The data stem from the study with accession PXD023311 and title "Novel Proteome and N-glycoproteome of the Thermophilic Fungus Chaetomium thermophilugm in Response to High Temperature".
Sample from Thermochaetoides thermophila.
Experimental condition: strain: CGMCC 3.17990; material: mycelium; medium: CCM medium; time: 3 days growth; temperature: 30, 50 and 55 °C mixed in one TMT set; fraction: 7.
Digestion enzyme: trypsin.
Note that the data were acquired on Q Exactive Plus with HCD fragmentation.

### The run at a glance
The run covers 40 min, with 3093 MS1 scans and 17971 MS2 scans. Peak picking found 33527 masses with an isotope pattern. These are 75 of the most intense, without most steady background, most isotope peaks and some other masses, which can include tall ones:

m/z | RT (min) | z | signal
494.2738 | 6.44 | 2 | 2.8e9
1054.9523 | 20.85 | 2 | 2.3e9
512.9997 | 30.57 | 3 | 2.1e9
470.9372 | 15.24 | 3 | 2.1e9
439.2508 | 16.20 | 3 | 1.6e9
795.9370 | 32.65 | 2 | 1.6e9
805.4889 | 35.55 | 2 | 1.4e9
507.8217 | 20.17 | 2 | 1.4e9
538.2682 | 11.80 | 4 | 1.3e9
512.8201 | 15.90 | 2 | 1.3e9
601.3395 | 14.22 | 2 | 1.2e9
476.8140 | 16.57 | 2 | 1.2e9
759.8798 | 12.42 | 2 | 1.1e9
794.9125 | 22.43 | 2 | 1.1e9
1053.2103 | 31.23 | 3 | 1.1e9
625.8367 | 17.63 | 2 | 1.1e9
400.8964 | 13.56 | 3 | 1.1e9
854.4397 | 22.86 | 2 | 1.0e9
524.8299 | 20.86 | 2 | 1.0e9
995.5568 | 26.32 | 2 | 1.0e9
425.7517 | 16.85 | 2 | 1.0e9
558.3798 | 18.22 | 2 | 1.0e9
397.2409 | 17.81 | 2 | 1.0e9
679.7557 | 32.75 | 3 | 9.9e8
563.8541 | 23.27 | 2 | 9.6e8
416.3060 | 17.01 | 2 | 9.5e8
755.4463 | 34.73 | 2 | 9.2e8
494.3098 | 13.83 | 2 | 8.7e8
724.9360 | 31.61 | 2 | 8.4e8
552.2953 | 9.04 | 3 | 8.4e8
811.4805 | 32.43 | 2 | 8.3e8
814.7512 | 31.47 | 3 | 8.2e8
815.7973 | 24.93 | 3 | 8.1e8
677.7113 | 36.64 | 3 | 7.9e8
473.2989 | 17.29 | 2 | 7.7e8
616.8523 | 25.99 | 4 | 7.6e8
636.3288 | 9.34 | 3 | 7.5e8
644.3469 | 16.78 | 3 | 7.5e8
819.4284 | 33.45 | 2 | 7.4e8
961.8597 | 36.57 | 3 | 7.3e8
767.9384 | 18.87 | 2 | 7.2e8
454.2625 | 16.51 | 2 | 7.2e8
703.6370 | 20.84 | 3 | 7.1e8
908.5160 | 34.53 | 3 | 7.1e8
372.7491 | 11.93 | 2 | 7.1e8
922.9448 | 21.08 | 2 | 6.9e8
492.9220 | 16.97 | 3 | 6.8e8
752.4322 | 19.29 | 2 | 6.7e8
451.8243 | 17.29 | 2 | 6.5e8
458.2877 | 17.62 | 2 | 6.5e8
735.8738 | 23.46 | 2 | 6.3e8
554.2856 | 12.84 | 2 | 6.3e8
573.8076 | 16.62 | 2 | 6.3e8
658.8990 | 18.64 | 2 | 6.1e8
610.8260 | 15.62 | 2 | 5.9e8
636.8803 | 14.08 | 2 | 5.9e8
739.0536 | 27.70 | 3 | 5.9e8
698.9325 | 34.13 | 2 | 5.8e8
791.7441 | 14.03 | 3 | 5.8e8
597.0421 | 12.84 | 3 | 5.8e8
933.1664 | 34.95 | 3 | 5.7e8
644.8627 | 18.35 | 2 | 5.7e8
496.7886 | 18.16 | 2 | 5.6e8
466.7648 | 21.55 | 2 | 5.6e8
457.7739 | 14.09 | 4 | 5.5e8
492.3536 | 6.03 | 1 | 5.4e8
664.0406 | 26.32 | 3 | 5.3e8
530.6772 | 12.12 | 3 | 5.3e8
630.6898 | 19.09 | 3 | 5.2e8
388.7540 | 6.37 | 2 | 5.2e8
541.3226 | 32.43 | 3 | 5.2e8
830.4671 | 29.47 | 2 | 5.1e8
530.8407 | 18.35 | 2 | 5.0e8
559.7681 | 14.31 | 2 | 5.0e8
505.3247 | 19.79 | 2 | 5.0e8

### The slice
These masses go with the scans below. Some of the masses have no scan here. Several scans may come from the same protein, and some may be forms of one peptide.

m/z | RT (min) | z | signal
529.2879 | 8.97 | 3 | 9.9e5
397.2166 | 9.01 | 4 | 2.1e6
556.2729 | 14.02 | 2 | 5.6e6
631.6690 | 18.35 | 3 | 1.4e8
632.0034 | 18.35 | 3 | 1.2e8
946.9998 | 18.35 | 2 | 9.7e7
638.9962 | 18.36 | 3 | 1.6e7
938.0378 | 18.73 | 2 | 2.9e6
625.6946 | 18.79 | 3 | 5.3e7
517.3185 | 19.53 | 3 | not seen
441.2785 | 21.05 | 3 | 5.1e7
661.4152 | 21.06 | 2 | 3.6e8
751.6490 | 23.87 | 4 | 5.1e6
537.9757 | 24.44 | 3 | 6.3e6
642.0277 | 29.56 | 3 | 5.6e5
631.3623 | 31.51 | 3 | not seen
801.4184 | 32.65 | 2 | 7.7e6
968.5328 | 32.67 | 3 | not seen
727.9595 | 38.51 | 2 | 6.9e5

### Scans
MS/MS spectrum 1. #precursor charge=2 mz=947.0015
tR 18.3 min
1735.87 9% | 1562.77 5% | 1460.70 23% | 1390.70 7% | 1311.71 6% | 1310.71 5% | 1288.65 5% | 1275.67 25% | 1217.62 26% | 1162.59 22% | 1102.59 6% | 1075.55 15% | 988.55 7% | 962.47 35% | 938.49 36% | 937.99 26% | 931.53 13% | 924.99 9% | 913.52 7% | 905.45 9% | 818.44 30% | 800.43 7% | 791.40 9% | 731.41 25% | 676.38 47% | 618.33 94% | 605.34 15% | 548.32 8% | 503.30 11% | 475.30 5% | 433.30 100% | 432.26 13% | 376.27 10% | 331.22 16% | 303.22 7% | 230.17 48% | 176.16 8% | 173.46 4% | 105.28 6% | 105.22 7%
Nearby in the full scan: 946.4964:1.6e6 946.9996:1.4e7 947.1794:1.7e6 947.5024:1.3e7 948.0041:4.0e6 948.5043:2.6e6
Peak identities:
ion	m/z
cleaved tag	230.17
a1	303.22
b1	331.22
y1	376.27
b2	432.26
y2	433.30
a3	475.30
b3	503.30
y3	548.32
y4	605.34
b4	618.33
y5	676.38
b5	731.41
y6	791.40
b6-H2O	800.43
b6	818.44
y7	905.45
b7-H2O	913.52
b7	931.53
precursor-H2O++	937.99
precursor-NH3++	938.49
y8	962.47
b8	988.55
y9	1075.55
b9	1102.59
y10	1162.59
b10	1217.62
y11	1275.67
b11	1288.65
y12	1390.70
b13	1460.70
y14	1562.77
Candidates, best first:
  [TMT6plex]-TTADLSLGNDAGDGK[TMT6plex] - 0.99
Source protein: D-xylose 1-dehydrogenase (NADP(+), D-xylono-1,5-lactone-forming) (CTHT_0008410, G0S017, Chaetomium thermophilum)

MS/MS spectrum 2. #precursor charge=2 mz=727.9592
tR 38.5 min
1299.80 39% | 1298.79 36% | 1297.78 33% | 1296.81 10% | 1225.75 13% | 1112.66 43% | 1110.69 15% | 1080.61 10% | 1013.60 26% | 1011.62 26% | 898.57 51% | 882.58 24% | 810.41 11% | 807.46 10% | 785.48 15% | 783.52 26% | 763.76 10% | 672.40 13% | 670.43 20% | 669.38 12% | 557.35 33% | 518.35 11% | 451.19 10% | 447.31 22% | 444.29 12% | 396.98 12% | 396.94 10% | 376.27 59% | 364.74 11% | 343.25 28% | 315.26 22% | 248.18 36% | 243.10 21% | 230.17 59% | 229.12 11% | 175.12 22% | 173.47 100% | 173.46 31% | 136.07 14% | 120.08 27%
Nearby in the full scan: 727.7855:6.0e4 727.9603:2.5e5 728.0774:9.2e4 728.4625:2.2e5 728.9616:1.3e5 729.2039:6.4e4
Peak identities:
ion	m/z
y1	175.12
cleaved tag	230.17
a1	315.26
b1	343.25
y4	444.29
b3	557.35
b4	670.43
y6	672.40
b5	783.52
y7	785.48
b6	882.58
y8	898.57
b7	1011.62
y9	1013.60
b8	1110.69
y10	1112.66
Candidates, best first:
  [TMT6plex]-IVDIIVEVLGR - 0.99
Source protein: DNA-directed RNA polymerase III subunit RPC9 (CTHT_0004750, G0RXY7, Chaetomium thermophilum)

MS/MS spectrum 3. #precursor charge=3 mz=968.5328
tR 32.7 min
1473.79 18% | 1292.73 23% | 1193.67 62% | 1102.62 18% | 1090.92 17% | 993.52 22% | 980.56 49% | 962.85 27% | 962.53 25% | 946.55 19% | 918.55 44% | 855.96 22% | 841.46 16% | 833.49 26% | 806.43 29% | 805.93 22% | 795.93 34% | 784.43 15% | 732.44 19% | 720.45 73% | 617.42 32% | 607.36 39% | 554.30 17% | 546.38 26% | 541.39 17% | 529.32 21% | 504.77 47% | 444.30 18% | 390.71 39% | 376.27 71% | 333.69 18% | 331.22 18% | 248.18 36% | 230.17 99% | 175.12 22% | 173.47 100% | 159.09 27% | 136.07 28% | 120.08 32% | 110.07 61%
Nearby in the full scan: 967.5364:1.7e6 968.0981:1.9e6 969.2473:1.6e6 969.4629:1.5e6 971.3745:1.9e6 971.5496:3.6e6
Peak identities:
ion	m/z
imm. H	110.07
imm. F	120.08
imm. Y	136.07
imm. W	159.09
cleaved tag	230.17
b1	331.22
y1	376.27
b2	444.30
y3	546.38
b3	607.36
y4	617.42
b4	720.45
y5	732.44
b12++	805.93
b12++ 13C	806.43
y6	833.49
b6	918.55
precursor-NH3+++	962.53
y7	980.56
b8	1102.62
y9	1193.67
y10	1292.73
b11	1473.79
Candidates, best first:
  [TMT6plex]-TIYIPTPSWANHVNVFTDAGLK[TMT6plex] via the M+1 peak - 0.99
Source protein: Aspartate aminotransferase (CTHT_0000600, G0RYU4, Chaetomium thermophilum)

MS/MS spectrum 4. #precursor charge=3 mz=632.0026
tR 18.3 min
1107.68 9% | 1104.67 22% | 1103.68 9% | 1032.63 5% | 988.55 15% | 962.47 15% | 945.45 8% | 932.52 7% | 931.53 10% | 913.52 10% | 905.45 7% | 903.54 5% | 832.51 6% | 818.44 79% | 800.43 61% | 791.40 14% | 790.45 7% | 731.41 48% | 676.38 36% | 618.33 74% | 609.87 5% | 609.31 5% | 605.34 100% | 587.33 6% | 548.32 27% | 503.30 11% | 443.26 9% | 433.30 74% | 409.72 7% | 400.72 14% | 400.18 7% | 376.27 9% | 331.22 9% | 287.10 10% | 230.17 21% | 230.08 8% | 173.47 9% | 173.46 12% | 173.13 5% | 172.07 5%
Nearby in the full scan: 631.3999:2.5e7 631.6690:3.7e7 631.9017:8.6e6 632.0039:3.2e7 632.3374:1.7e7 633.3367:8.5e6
Peak identities:
ion	m/z
int GN	172.07
int ND	230.08
cleaved tag	230.17
int GND	287.10
b1	331.22
y1	376.27
int LGND	400.18
y2	433.30
b3	503.30
y3	548.32
y4-H2O	587.33
y4	605.34
b4	618.33
y5	676.38
b5	731.41
a6	790.45
y6	791.40
b6-H2O	800.43
b6	818.44
a7	903.54
y7	905.45
b7-H2O	913.52
b7	931.53
y8-NH3	945.45
y8	962.47
b8	988.55
Candidates, best first:
  [TMT6plex]-TTADLSLGNDAGDGK[TMT6plex] via the M+1 peak - 0.99
Source protein: D-xylose 1-dehydrogenase (NADP(+), D-xylono-1,5-lactone-forming) (CTHT_0008410, G0S017, Chaetomium thermophilum)

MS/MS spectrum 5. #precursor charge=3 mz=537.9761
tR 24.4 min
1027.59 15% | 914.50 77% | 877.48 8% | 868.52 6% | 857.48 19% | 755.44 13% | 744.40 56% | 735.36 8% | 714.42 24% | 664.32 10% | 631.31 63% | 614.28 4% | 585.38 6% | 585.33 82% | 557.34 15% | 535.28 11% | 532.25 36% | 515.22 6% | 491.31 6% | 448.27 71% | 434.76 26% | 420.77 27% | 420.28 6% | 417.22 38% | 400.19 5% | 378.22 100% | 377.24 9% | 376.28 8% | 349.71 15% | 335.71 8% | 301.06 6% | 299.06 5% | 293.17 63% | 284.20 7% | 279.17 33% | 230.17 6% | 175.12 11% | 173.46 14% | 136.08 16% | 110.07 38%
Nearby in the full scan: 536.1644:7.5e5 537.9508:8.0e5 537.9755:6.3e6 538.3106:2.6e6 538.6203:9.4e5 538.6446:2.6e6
Peak identities:
ion	m/z
imm. H	110.07
y1	175.12
cleaved tag	230.17
int LGL	284.20
b3++	293.17
b4++	349.71
b1	377.24
b5++	378.22
y3-NH3	400.19
y3	417.22
a2	420.28
b6++	434.76
b2	448.27
b7++	491.31
y4-NH3	515.22
y4	532.25
a3	557.34
b3	585.33
y5-NH3	614.28
y5	631.31
y6	744.40
b5	755.44
y7	857.48
b6	868.52
y8	914.50
y9	1027.59
Candidates, best first:
  [TMT6plex]-FAHLGLLVDQNR - 0.99
Source protein: Glutamate--tRNA ligase, mitochondrial (CTHT_0026980, G0S6V2, Chaetomium thermophilum)
Probably co-isolated: [TMT6plex]-ILEEYAESSSVR (3+, m/z 537.95): y5 535.28, b3 585.38, y6 664.32, b4 714.42, y7 735.36, b5 877.48

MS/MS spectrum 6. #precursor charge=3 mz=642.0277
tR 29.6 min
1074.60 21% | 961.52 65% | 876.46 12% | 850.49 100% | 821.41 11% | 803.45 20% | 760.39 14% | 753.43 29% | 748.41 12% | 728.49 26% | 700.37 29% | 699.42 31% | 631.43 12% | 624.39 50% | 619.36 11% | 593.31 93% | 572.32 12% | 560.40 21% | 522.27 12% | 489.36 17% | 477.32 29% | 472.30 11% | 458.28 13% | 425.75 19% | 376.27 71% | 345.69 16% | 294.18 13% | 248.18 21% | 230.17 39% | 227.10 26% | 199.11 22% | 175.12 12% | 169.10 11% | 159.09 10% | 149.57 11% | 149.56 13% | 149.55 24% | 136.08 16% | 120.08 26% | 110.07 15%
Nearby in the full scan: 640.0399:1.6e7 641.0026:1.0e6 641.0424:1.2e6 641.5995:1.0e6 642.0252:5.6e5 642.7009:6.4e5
Peak identities:
ion	m/z
imm. F	120.08
imm. Y	136.08
int AP	169.10
int PE-CO	199.11
int PE	227.10
cleaved tag	230.17
y1	376.27
y5++	425.75
y2	477.32
b2	522.27
b3	593.31
y3	624.39
y4	753.43
b5	803.45
y5	850.49
b7	961.52
b8	1074.60
Candidates, best first:
  [TMT6plex]-EYAPITGLPEFTK[TMT6plex] - 0.90
Source protein: Aspartate aminotransferase (CTHT_0000600, G0RYU4, Chaetomium thermophilum)

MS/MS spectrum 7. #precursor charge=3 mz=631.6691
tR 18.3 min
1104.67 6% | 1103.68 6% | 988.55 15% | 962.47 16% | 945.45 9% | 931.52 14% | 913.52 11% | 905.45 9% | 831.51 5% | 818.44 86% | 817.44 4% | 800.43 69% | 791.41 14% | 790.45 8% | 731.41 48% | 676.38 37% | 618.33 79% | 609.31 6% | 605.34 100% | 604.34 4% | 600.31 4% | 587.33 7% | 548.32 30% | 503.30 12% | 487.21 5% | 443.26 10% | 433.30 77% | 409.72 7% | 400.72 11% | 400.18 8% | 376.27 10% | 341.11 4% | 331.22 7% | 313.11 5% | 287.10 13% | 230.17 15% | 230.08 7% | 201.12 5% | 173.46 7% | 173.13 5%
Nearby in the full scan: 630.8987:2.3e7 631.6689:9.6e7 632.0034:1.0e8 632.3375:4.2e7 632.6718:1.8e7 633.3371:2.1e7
Same neutral mass as scan 1, at another charge and at about the same time. The peaks in common include scan 1's y1, y2, y3, y4, y5, y6, y7 and y8.
Peak identities:
ion	m/z
int LS-CO	173.13
int LS	201.12
int ND	230.08
cleaved tag	230.17
int GND	287.10
b1	331.22
y1	376.27
int LGND	400.18
y2	433.30
b3	503.30
y3	548.32
y4-H2O	587.33
y4	605.34
b4	618.33
y5	676.38
b5	731.41
a6	790.45
y6	791.41
b6-H2O	800.43
b6	818.44
y7	905.45
b7-H2O	913.52
b7	931.52
y8-NH3	945.45
y8	962.47
b8	988.55
Candidates, best first:
  [TMT6plex]-TTADLSLGNDAGDGK[TMT6plex] - 0.99
Source protein: D-xylose 1-dehydrogenase (NADP(+), D-xylono-1,5-lactone-forming) (CTHT_0008410, G0S017, Chaetomium thermophilum)

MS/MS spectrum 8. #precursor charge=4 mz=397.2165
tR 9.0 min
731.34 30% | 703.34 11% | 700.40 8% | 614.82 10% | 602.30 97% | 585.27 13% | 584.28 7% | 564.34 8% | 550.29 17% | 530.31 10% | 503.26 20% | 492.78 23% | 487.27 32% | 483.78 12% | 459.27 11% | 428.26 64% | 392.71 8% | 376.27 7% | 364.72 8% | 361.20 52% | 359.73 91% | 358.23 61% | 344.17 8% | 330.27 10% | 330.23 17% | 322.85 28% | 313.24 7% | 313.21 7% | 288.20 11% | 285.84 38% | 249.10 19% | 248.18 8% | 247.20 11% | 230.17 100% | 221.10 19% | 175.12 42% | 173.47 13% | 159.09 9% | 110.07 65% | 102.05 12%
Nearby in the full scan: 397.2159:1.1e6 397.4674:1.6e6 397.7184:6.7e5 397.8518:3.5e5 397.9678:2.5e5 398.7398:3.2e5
Peak identities:
ion	m/z
imm. E	102.05
imm. H	110.07
imm. W	159.09
y1	175.12
cleaved tag	230.17
y4+++	285.84
a1	330.23
y2-NH3	344.17
b1	358.23
y3++	359.73
y2	361.20
precursor-H2O++++	392.71
y4++	428.26
a2	459.27
y5-H2O++	483.78
b2	487.27
y5++	492.78
y6++	550.29
b3-H2O	584.28
b3-NH3	585.27
b3	602.30
y7++	614.82
a4	703.34
b4	731.34
Candidates, best first:
  [TMT6plex]-QEDEHK[TMT6plex]WR - 0.99
Source protein: C2H2-type domain-containing protein (CTHT_0054450, G0SBQ9, Chaetomium thermophilum)

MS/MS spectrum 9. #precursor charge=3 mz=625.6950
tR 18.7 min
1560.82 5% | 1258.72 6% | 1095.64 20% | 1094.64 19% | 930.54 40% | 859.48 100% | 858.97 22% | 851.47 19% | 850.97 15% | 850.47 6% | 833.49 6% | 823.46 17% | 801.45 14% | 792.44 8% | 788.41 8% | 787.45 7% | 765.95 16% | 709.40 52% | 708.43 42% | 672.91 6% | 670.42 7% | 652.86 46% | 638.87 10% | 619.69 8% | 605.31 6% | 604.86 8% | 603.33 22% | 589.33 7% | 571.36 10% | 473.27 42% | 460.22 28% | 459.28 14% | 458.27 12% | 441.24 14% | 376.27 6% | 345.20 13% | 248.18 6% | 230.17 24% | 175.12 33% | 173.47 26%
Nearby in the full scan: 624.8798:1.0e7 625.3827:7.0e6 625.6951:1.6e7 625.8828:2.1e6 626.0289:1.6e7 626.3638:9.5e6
Peak identities:
ion	m/z
y1	175.12
cleaved tag	230.17
b1	345.20
y4-NH3	441.24
y4	458.27
b2	460.22
b5++	473.27
y5	571.36
b7++	603.33
precursor-H2O+++	619.69
b8++	652.86
y6	670.42
y10++	672.91
y11++	708.43
b9++	709.40
y12++	765.95
b11-H2O++	792.44
b11++	801.45
y7	833.49
y8	930.54
Candidates, best first:
  [TMT6plex]-DDAGK[TMT6plex]PYVLPSVR - 0.99
Source protein: Aspartate aminotransferase (CTHT_0000600, G0RYU4, Chaetomium thermophilum)

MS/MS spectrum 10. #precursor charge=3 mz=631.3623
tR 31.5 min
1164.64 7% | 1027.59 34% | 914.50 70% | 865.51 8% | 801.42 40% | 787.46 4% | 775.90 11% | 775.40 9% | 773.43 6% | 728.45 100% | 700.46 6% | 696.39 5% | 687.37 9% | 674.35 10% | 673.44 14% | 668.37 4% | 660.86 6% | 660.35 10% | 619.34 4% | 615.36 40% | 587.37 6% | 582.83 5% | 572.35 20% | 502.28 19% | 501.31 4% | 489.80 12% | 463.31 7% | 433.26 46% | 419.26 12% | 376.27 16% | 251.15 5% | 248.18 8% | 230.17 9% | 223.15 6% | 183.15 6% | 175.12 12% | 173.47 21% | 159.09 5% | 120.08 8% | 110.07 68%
Peak identities:
ion	m/z
imm. H	110.07
y1	175.12
int LH-CO	223.15
cleaved tag	230.17
int LH	251.15
b6++	433.26
b7++	489.80
y5	501.31
b3	502.28
y6	572.35
y11++	582.83
a4	587.37
b4	615.36
y7	687.37
b11++	696.39
a5	700.46
b5	728.45
y8	801.42
b6	865.51
y9	914.50
y10	1027.59
y11	1164.64
Candidates, best first:
  [TMT6plex]-GNTLLHIINDAALAAR - 0.90
Source protein: Putative UPF0507 protein (CTHT_0053300, G0SDX1, Chaetomium thermophilum)

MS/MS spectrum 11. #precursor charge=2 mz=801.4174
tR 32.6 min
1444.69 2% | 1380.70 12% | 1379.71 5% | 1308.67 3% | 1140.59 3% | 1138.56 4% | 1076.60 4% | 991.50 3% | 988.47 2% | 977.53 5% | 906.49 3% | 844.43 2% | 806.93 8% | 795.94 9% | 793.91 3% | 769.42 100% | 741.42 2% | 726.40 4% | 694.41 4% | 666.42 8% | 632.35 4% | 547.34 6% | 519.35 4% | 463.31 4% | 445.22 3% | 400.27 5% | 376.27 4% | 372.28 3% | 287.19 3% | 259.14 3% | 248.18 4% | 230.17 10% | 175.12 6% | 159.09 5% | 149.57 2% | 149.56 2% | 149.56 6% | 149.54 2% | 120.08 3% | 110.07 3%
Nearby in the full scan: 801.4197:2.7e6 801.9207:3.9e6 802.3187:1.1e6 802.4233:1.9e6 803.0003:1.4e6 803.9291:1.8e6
Peak identities:
ion	m/z
imm. F	120.08
imm. W	159.09
y1	175.12
cleaved tag	230.17
y2-NH3	259.14
b1	287.19
a2	372.28
b2	400.27
y3-NH3	445.22
a3	519.35
b3	547.34
y5	632.35
a4	666.42
b4	694.41
precursor-CH4SO++	769.42
y7-CH4SO	844.43
b6-CH4SO	906.49
b7-CH4SO	977.53
y8-CH4SO	991.50
b8-CH4SO	1076.60
y9-CH4SO	1138.56
b8	1140.59
b9-H2O	1308.67
Candidates, best first:
  [TMT6plex]-GLFFM[Oxidation]EAVWTR - 0.99
Source protein: D-xylose 1-dehydrogenase (NADP(+), D-xylono-1,5-lactone-forming) (CTHT_0008410, G0S017, Chaetomium thermophilum)

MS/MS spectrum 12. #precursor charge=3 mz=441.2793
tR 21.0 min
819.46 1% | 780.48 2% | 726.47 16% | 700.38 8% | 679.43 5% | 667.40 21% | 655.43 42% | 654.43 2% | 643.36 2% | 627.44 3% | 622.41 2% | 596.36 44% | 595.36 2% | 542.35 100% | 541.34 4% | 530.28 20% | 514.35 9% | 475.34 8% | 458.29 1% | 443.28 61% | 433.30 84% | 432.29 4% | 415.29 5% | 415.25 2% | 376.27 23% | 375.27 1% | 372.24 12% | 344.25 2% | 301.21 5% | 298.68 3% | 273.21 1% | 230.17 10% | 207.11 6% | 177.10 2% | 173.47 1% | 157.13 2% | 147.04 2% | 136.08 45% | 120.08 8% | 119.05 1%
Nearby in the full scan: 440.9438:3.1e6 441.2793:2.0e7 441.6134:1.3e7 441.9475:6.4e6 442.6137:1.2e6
Peak identities:
ion	m/z
imm. Y	136.08
cleaved tag	230.17
a1	273.21
y3++	298.68
b1	301.21
a2	344.25
b2	372.24
y1	376.27
a3	415.29
y2	433.30
b3	443.28
a4	514.35
b4	542.35
y3	596.36
a5	627.44
b5	655.43
y4	667.40
b6	726.47
y5	780.48
Candidates, best first:
  [TMT6plex]-AAAVLAYGK[TMT6plex] - 0.99
Source protein: Aspartate aminotransferase (CTHT_0000600, G0RYU4, Chaetomium thermophilum)

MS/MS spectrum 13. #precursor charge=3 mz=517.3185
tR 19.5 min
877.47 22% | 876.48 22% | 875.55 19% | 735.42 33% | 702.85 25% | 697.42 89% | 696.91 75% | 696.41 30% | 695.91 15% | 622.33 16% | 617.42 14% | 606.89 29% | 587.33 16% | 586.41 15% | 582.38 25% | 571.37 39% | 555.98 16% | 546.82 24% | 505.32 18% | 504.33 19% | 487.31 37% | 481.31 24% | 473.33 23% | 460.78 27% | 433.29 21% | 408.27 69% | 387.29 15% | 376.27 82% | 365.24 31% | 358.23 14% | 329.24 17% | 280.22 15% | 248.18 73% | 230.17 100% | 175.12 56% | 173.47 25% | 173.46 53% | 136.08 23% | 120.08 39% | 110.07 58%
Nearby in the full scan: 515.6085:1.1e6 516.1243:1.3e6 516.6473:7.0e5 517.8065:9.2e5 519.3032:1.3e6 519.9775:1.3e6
Peak identities:
ion	m/z
imm. Y	136.08
y1	175.12
cleaved tag	230.17
b3++	408.27
b7++	571.37
b8++	606.89
y6	622.33
y7	735.42
Candidates, best first:
  [TMT6plex]-K[TMT6plex]IN[Deamidated]LGVGAYR - 0.65
  [TMT6plex]-K[TMT6plex]LDLYANVR - 0.30
More than one sequence is compatible with the scan.
Source protein: Aspartate aminotransferase (CTHT_0000600, G0RYU4, Chaetomium thermophilum), if the peptide is right

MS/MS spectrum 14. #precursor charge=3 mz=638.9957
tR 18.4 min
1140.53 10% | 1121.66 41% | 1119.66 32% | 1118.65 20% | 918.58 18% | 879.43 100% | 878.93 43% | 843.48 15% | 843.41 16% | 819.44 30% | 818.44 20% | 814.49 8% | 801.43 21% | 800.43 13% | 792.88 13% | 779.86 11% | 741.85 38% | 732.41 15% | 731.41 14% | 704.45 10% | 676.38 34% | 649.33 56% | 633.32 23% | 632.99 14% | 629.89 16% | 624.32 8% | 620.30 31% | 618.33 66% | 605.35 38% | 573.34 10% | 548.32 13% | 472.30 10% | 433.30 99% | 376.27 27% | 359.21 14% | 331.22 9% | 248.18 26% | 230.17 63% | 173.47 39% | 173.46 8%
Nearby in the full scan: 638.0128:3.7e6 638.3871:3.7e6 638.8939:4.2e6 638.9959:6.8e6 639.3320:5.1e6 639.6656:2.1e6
Compared with scan 1, the neutral mass is about 21.98 Da heavier. Recurring here: that scan's b4, b5, b6, y1, y2, y3, y4 and y5.
Peak identities:
ion	m/z
cleaved tag	230.17
b1	331.22
y1	376.27
y2	433.30
y3	548.32
y4	605.35
b4	618.33
precursor-H2O+++	632.99
precursor-NH3+++	633.32
y11++	649.33
y5	676.38
b5	731.41
y14++	792.88
b6-H2O	800.43
b6	818.44
Candidates, best first:
  [TMT6plex]-TTADLSLGNDAGDGK[TMT6plex] and a sodium ion in place of a proton (+21.982 Da), position not fixed by the fragments - 0.90
Source protein: D-xylose 1-dehydrogenase (NADP(+), D-xylono-1,5-lactone-forming) (CTHT_0008410, G0S017, Chaetomium thermophilum)

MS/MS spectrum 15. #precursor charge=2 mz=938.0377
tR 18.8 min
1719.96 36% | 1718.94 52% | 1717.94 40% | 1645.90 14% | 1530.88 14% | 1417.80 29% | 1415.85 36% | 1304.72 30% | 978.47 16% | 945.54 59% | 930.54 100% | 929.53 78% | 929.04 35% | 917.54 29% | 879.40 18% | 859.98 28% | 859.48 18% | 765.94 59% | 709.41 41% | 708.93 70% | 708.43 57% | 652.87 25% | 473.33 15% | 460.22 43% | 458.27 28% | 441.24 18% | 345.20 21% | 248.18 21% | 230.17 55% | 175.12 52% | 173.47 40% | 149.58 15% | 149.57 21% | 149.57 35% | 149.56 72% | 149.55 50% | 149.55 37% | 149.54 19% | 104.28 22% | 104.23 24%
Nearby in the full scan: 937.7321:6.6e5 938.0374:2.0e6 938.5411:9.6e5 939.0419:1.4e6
Same neutral mass as scan 9, at another charge and at about the same time. The peaks in common include scan 9's b2, b8++, b9++, y1, y4, y8, y11++ and y12++.
Peak identities:
ion	m/z
y1	175.12
cleaved tag	230.17
b1	345.20
y4-NH3	441.24
y4	458.27
b2	460.22
b8++	652.87
y11++	708.43
y11++ 13C	708.93
b9++	709.41
y12++	765.94
a5	917.54
precursor-H2O++	929.04
precursor-NH3++	929.53
y8	930.54
b5	945.54
b8	1304.72
y11	1415.85
b9	1417.80
y12	1530.88
Candidates, best first:
  [TMT6plex]-DDAGK[TMT6plex]PYVLPSVR - 0.99
Source protein: Aspartate aminotransferase (CTHT_0000600, G0RYU4, Chaetomium thermophilum)

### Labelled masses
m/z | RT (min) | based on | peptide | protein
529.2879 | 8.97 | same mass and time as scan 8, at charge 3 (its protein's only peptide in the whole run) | [TMT6plex]-QEDEHK[TMT6plex]WR | C2H2-type domain-containing protein (G0SBQ9) (rests on one peptide)
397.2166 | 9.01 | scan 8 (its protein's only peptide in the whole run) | [TMT6plex]-QEDEHK[TMT6plex]WR | C2H2-type domain-containing protein (G0SBQ9) (rests on one peptide)
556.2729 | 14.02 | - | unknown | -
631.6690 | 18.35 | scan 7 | [TMT6plex]-TTADLSLGNDAGDGK[TMT6plex] | D-xylose 1-dehydrogenase (NADP(+), D-xylono-1,5-lactone-forming) (G0S017)
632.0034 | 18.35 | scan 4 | [TMT6plex]-TTADLSLGNDAGDGK[TMT6plex] via the M+1 peak | D-xylose 1-dehydrogenase (NADP(+), D-xylono-1,5-lactone-forming) (G0S017)
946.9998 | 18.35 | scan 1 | [TMT6plex]-TTADLSLGNDAGDGK[TMT6plex] | D-xylose 1-dehydrogenase (NADP(+), D-xylono-1,5-lactone-forming) (G0S017)
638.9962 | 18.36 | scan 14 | [TMT6plex]-TTADLSLGNDAGDGK[TMT6plex] plus a sodium ion in place of a proton (+21.982 Da), site not determined | D-xylose 1-dehydrogenase (NADP(+), D-xylono-1,5-lactone-forming) (G0S017)
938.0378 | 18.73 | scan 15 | [TMT6plex]-DDAGK[TMT6plex]PYVLPSVR | Aspartate aminotransferase (G0RYU4)
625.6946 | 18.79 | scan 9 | [TMT6plex]-DDAGK[TMT6plex]PYVLPSVR | Aspartate aminotransferase (G0RYU4)
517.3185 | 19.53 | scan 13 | [TMT6plex]-K[TMT6plex]IN[Deamidated]LGVGAYR (uncertain) | Aspartate aminotransferase (G0RYU4), if the peptide is right
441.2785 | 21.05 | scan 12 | [TMT6plex]-AAAVLAYGK[TMT6plex] | Aspartate aminotransferase (G0RYU4)
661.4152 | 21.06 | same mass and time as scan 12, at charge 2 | [TMT6plex]-AAAVLAYGK[TMT6plex] | Aspartate aminotransferase (G0RYU4)
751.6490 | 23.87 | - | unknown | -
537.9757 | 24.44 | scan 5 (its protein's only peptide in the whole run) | [TMT6plex]-FAHLGLLVDQNR | Glutamate--tRNA ligase, mitochondrial (G0S6V2) (rests on one peptide)
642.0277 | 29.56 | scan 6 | [TMT6plex]-EYAPITGLPEFTK[TMT6plex] | Aspartate aminotransferase (G0RYU4)
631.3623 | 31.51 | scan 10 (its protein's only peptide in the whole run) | [TMT6plex]-GNTLLHIINDAALAAR | Putative UPF0507 protein (G0SDX1) (rests on one peptide)
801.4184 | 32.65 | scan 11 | [TMT6plex]-GLFFM[Oxidation]EAVWTR | D-xylose 1-dehydrogenase (NADP(+), D-xylono-1,5-lactone-forming) (G0S017)
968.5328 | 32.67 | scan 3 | [TMT6plex]-TIYIPTPSWANHVNVFTDAGLK[TMT6plex] via the M+1 peak | Aspartate aminotransferase (G0RYU4)
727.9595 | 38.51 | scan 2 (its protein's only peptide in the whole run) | [TMT6plex]-IVDIIVEVLGR | DNA-directed RNA polymerase III subunit RPC9 (G0RXY7) (rests on one peptide)

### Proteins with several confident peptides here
- Scans 1, 4, 7, 11 and 14: 2 peptides of D-xylose 1-dehydrogenase (NADP(+), D-xylono-1,5-lactone-forming) (CTHT_0008410, G0S017, Chaetomium thermophilum). These scans cover residues 131-141 and 164-178 of its 391 residues.
- Scans 3, 6, 9, 12 and 15: 4 peptides of Aspartate aminotransferase (CTHT_0000600, G0RYU4, Chaetomium thermophilum). These scans cover residues 62-74, 88-109 and 145-166 of its 421 residues. Scan 13 may belong here too.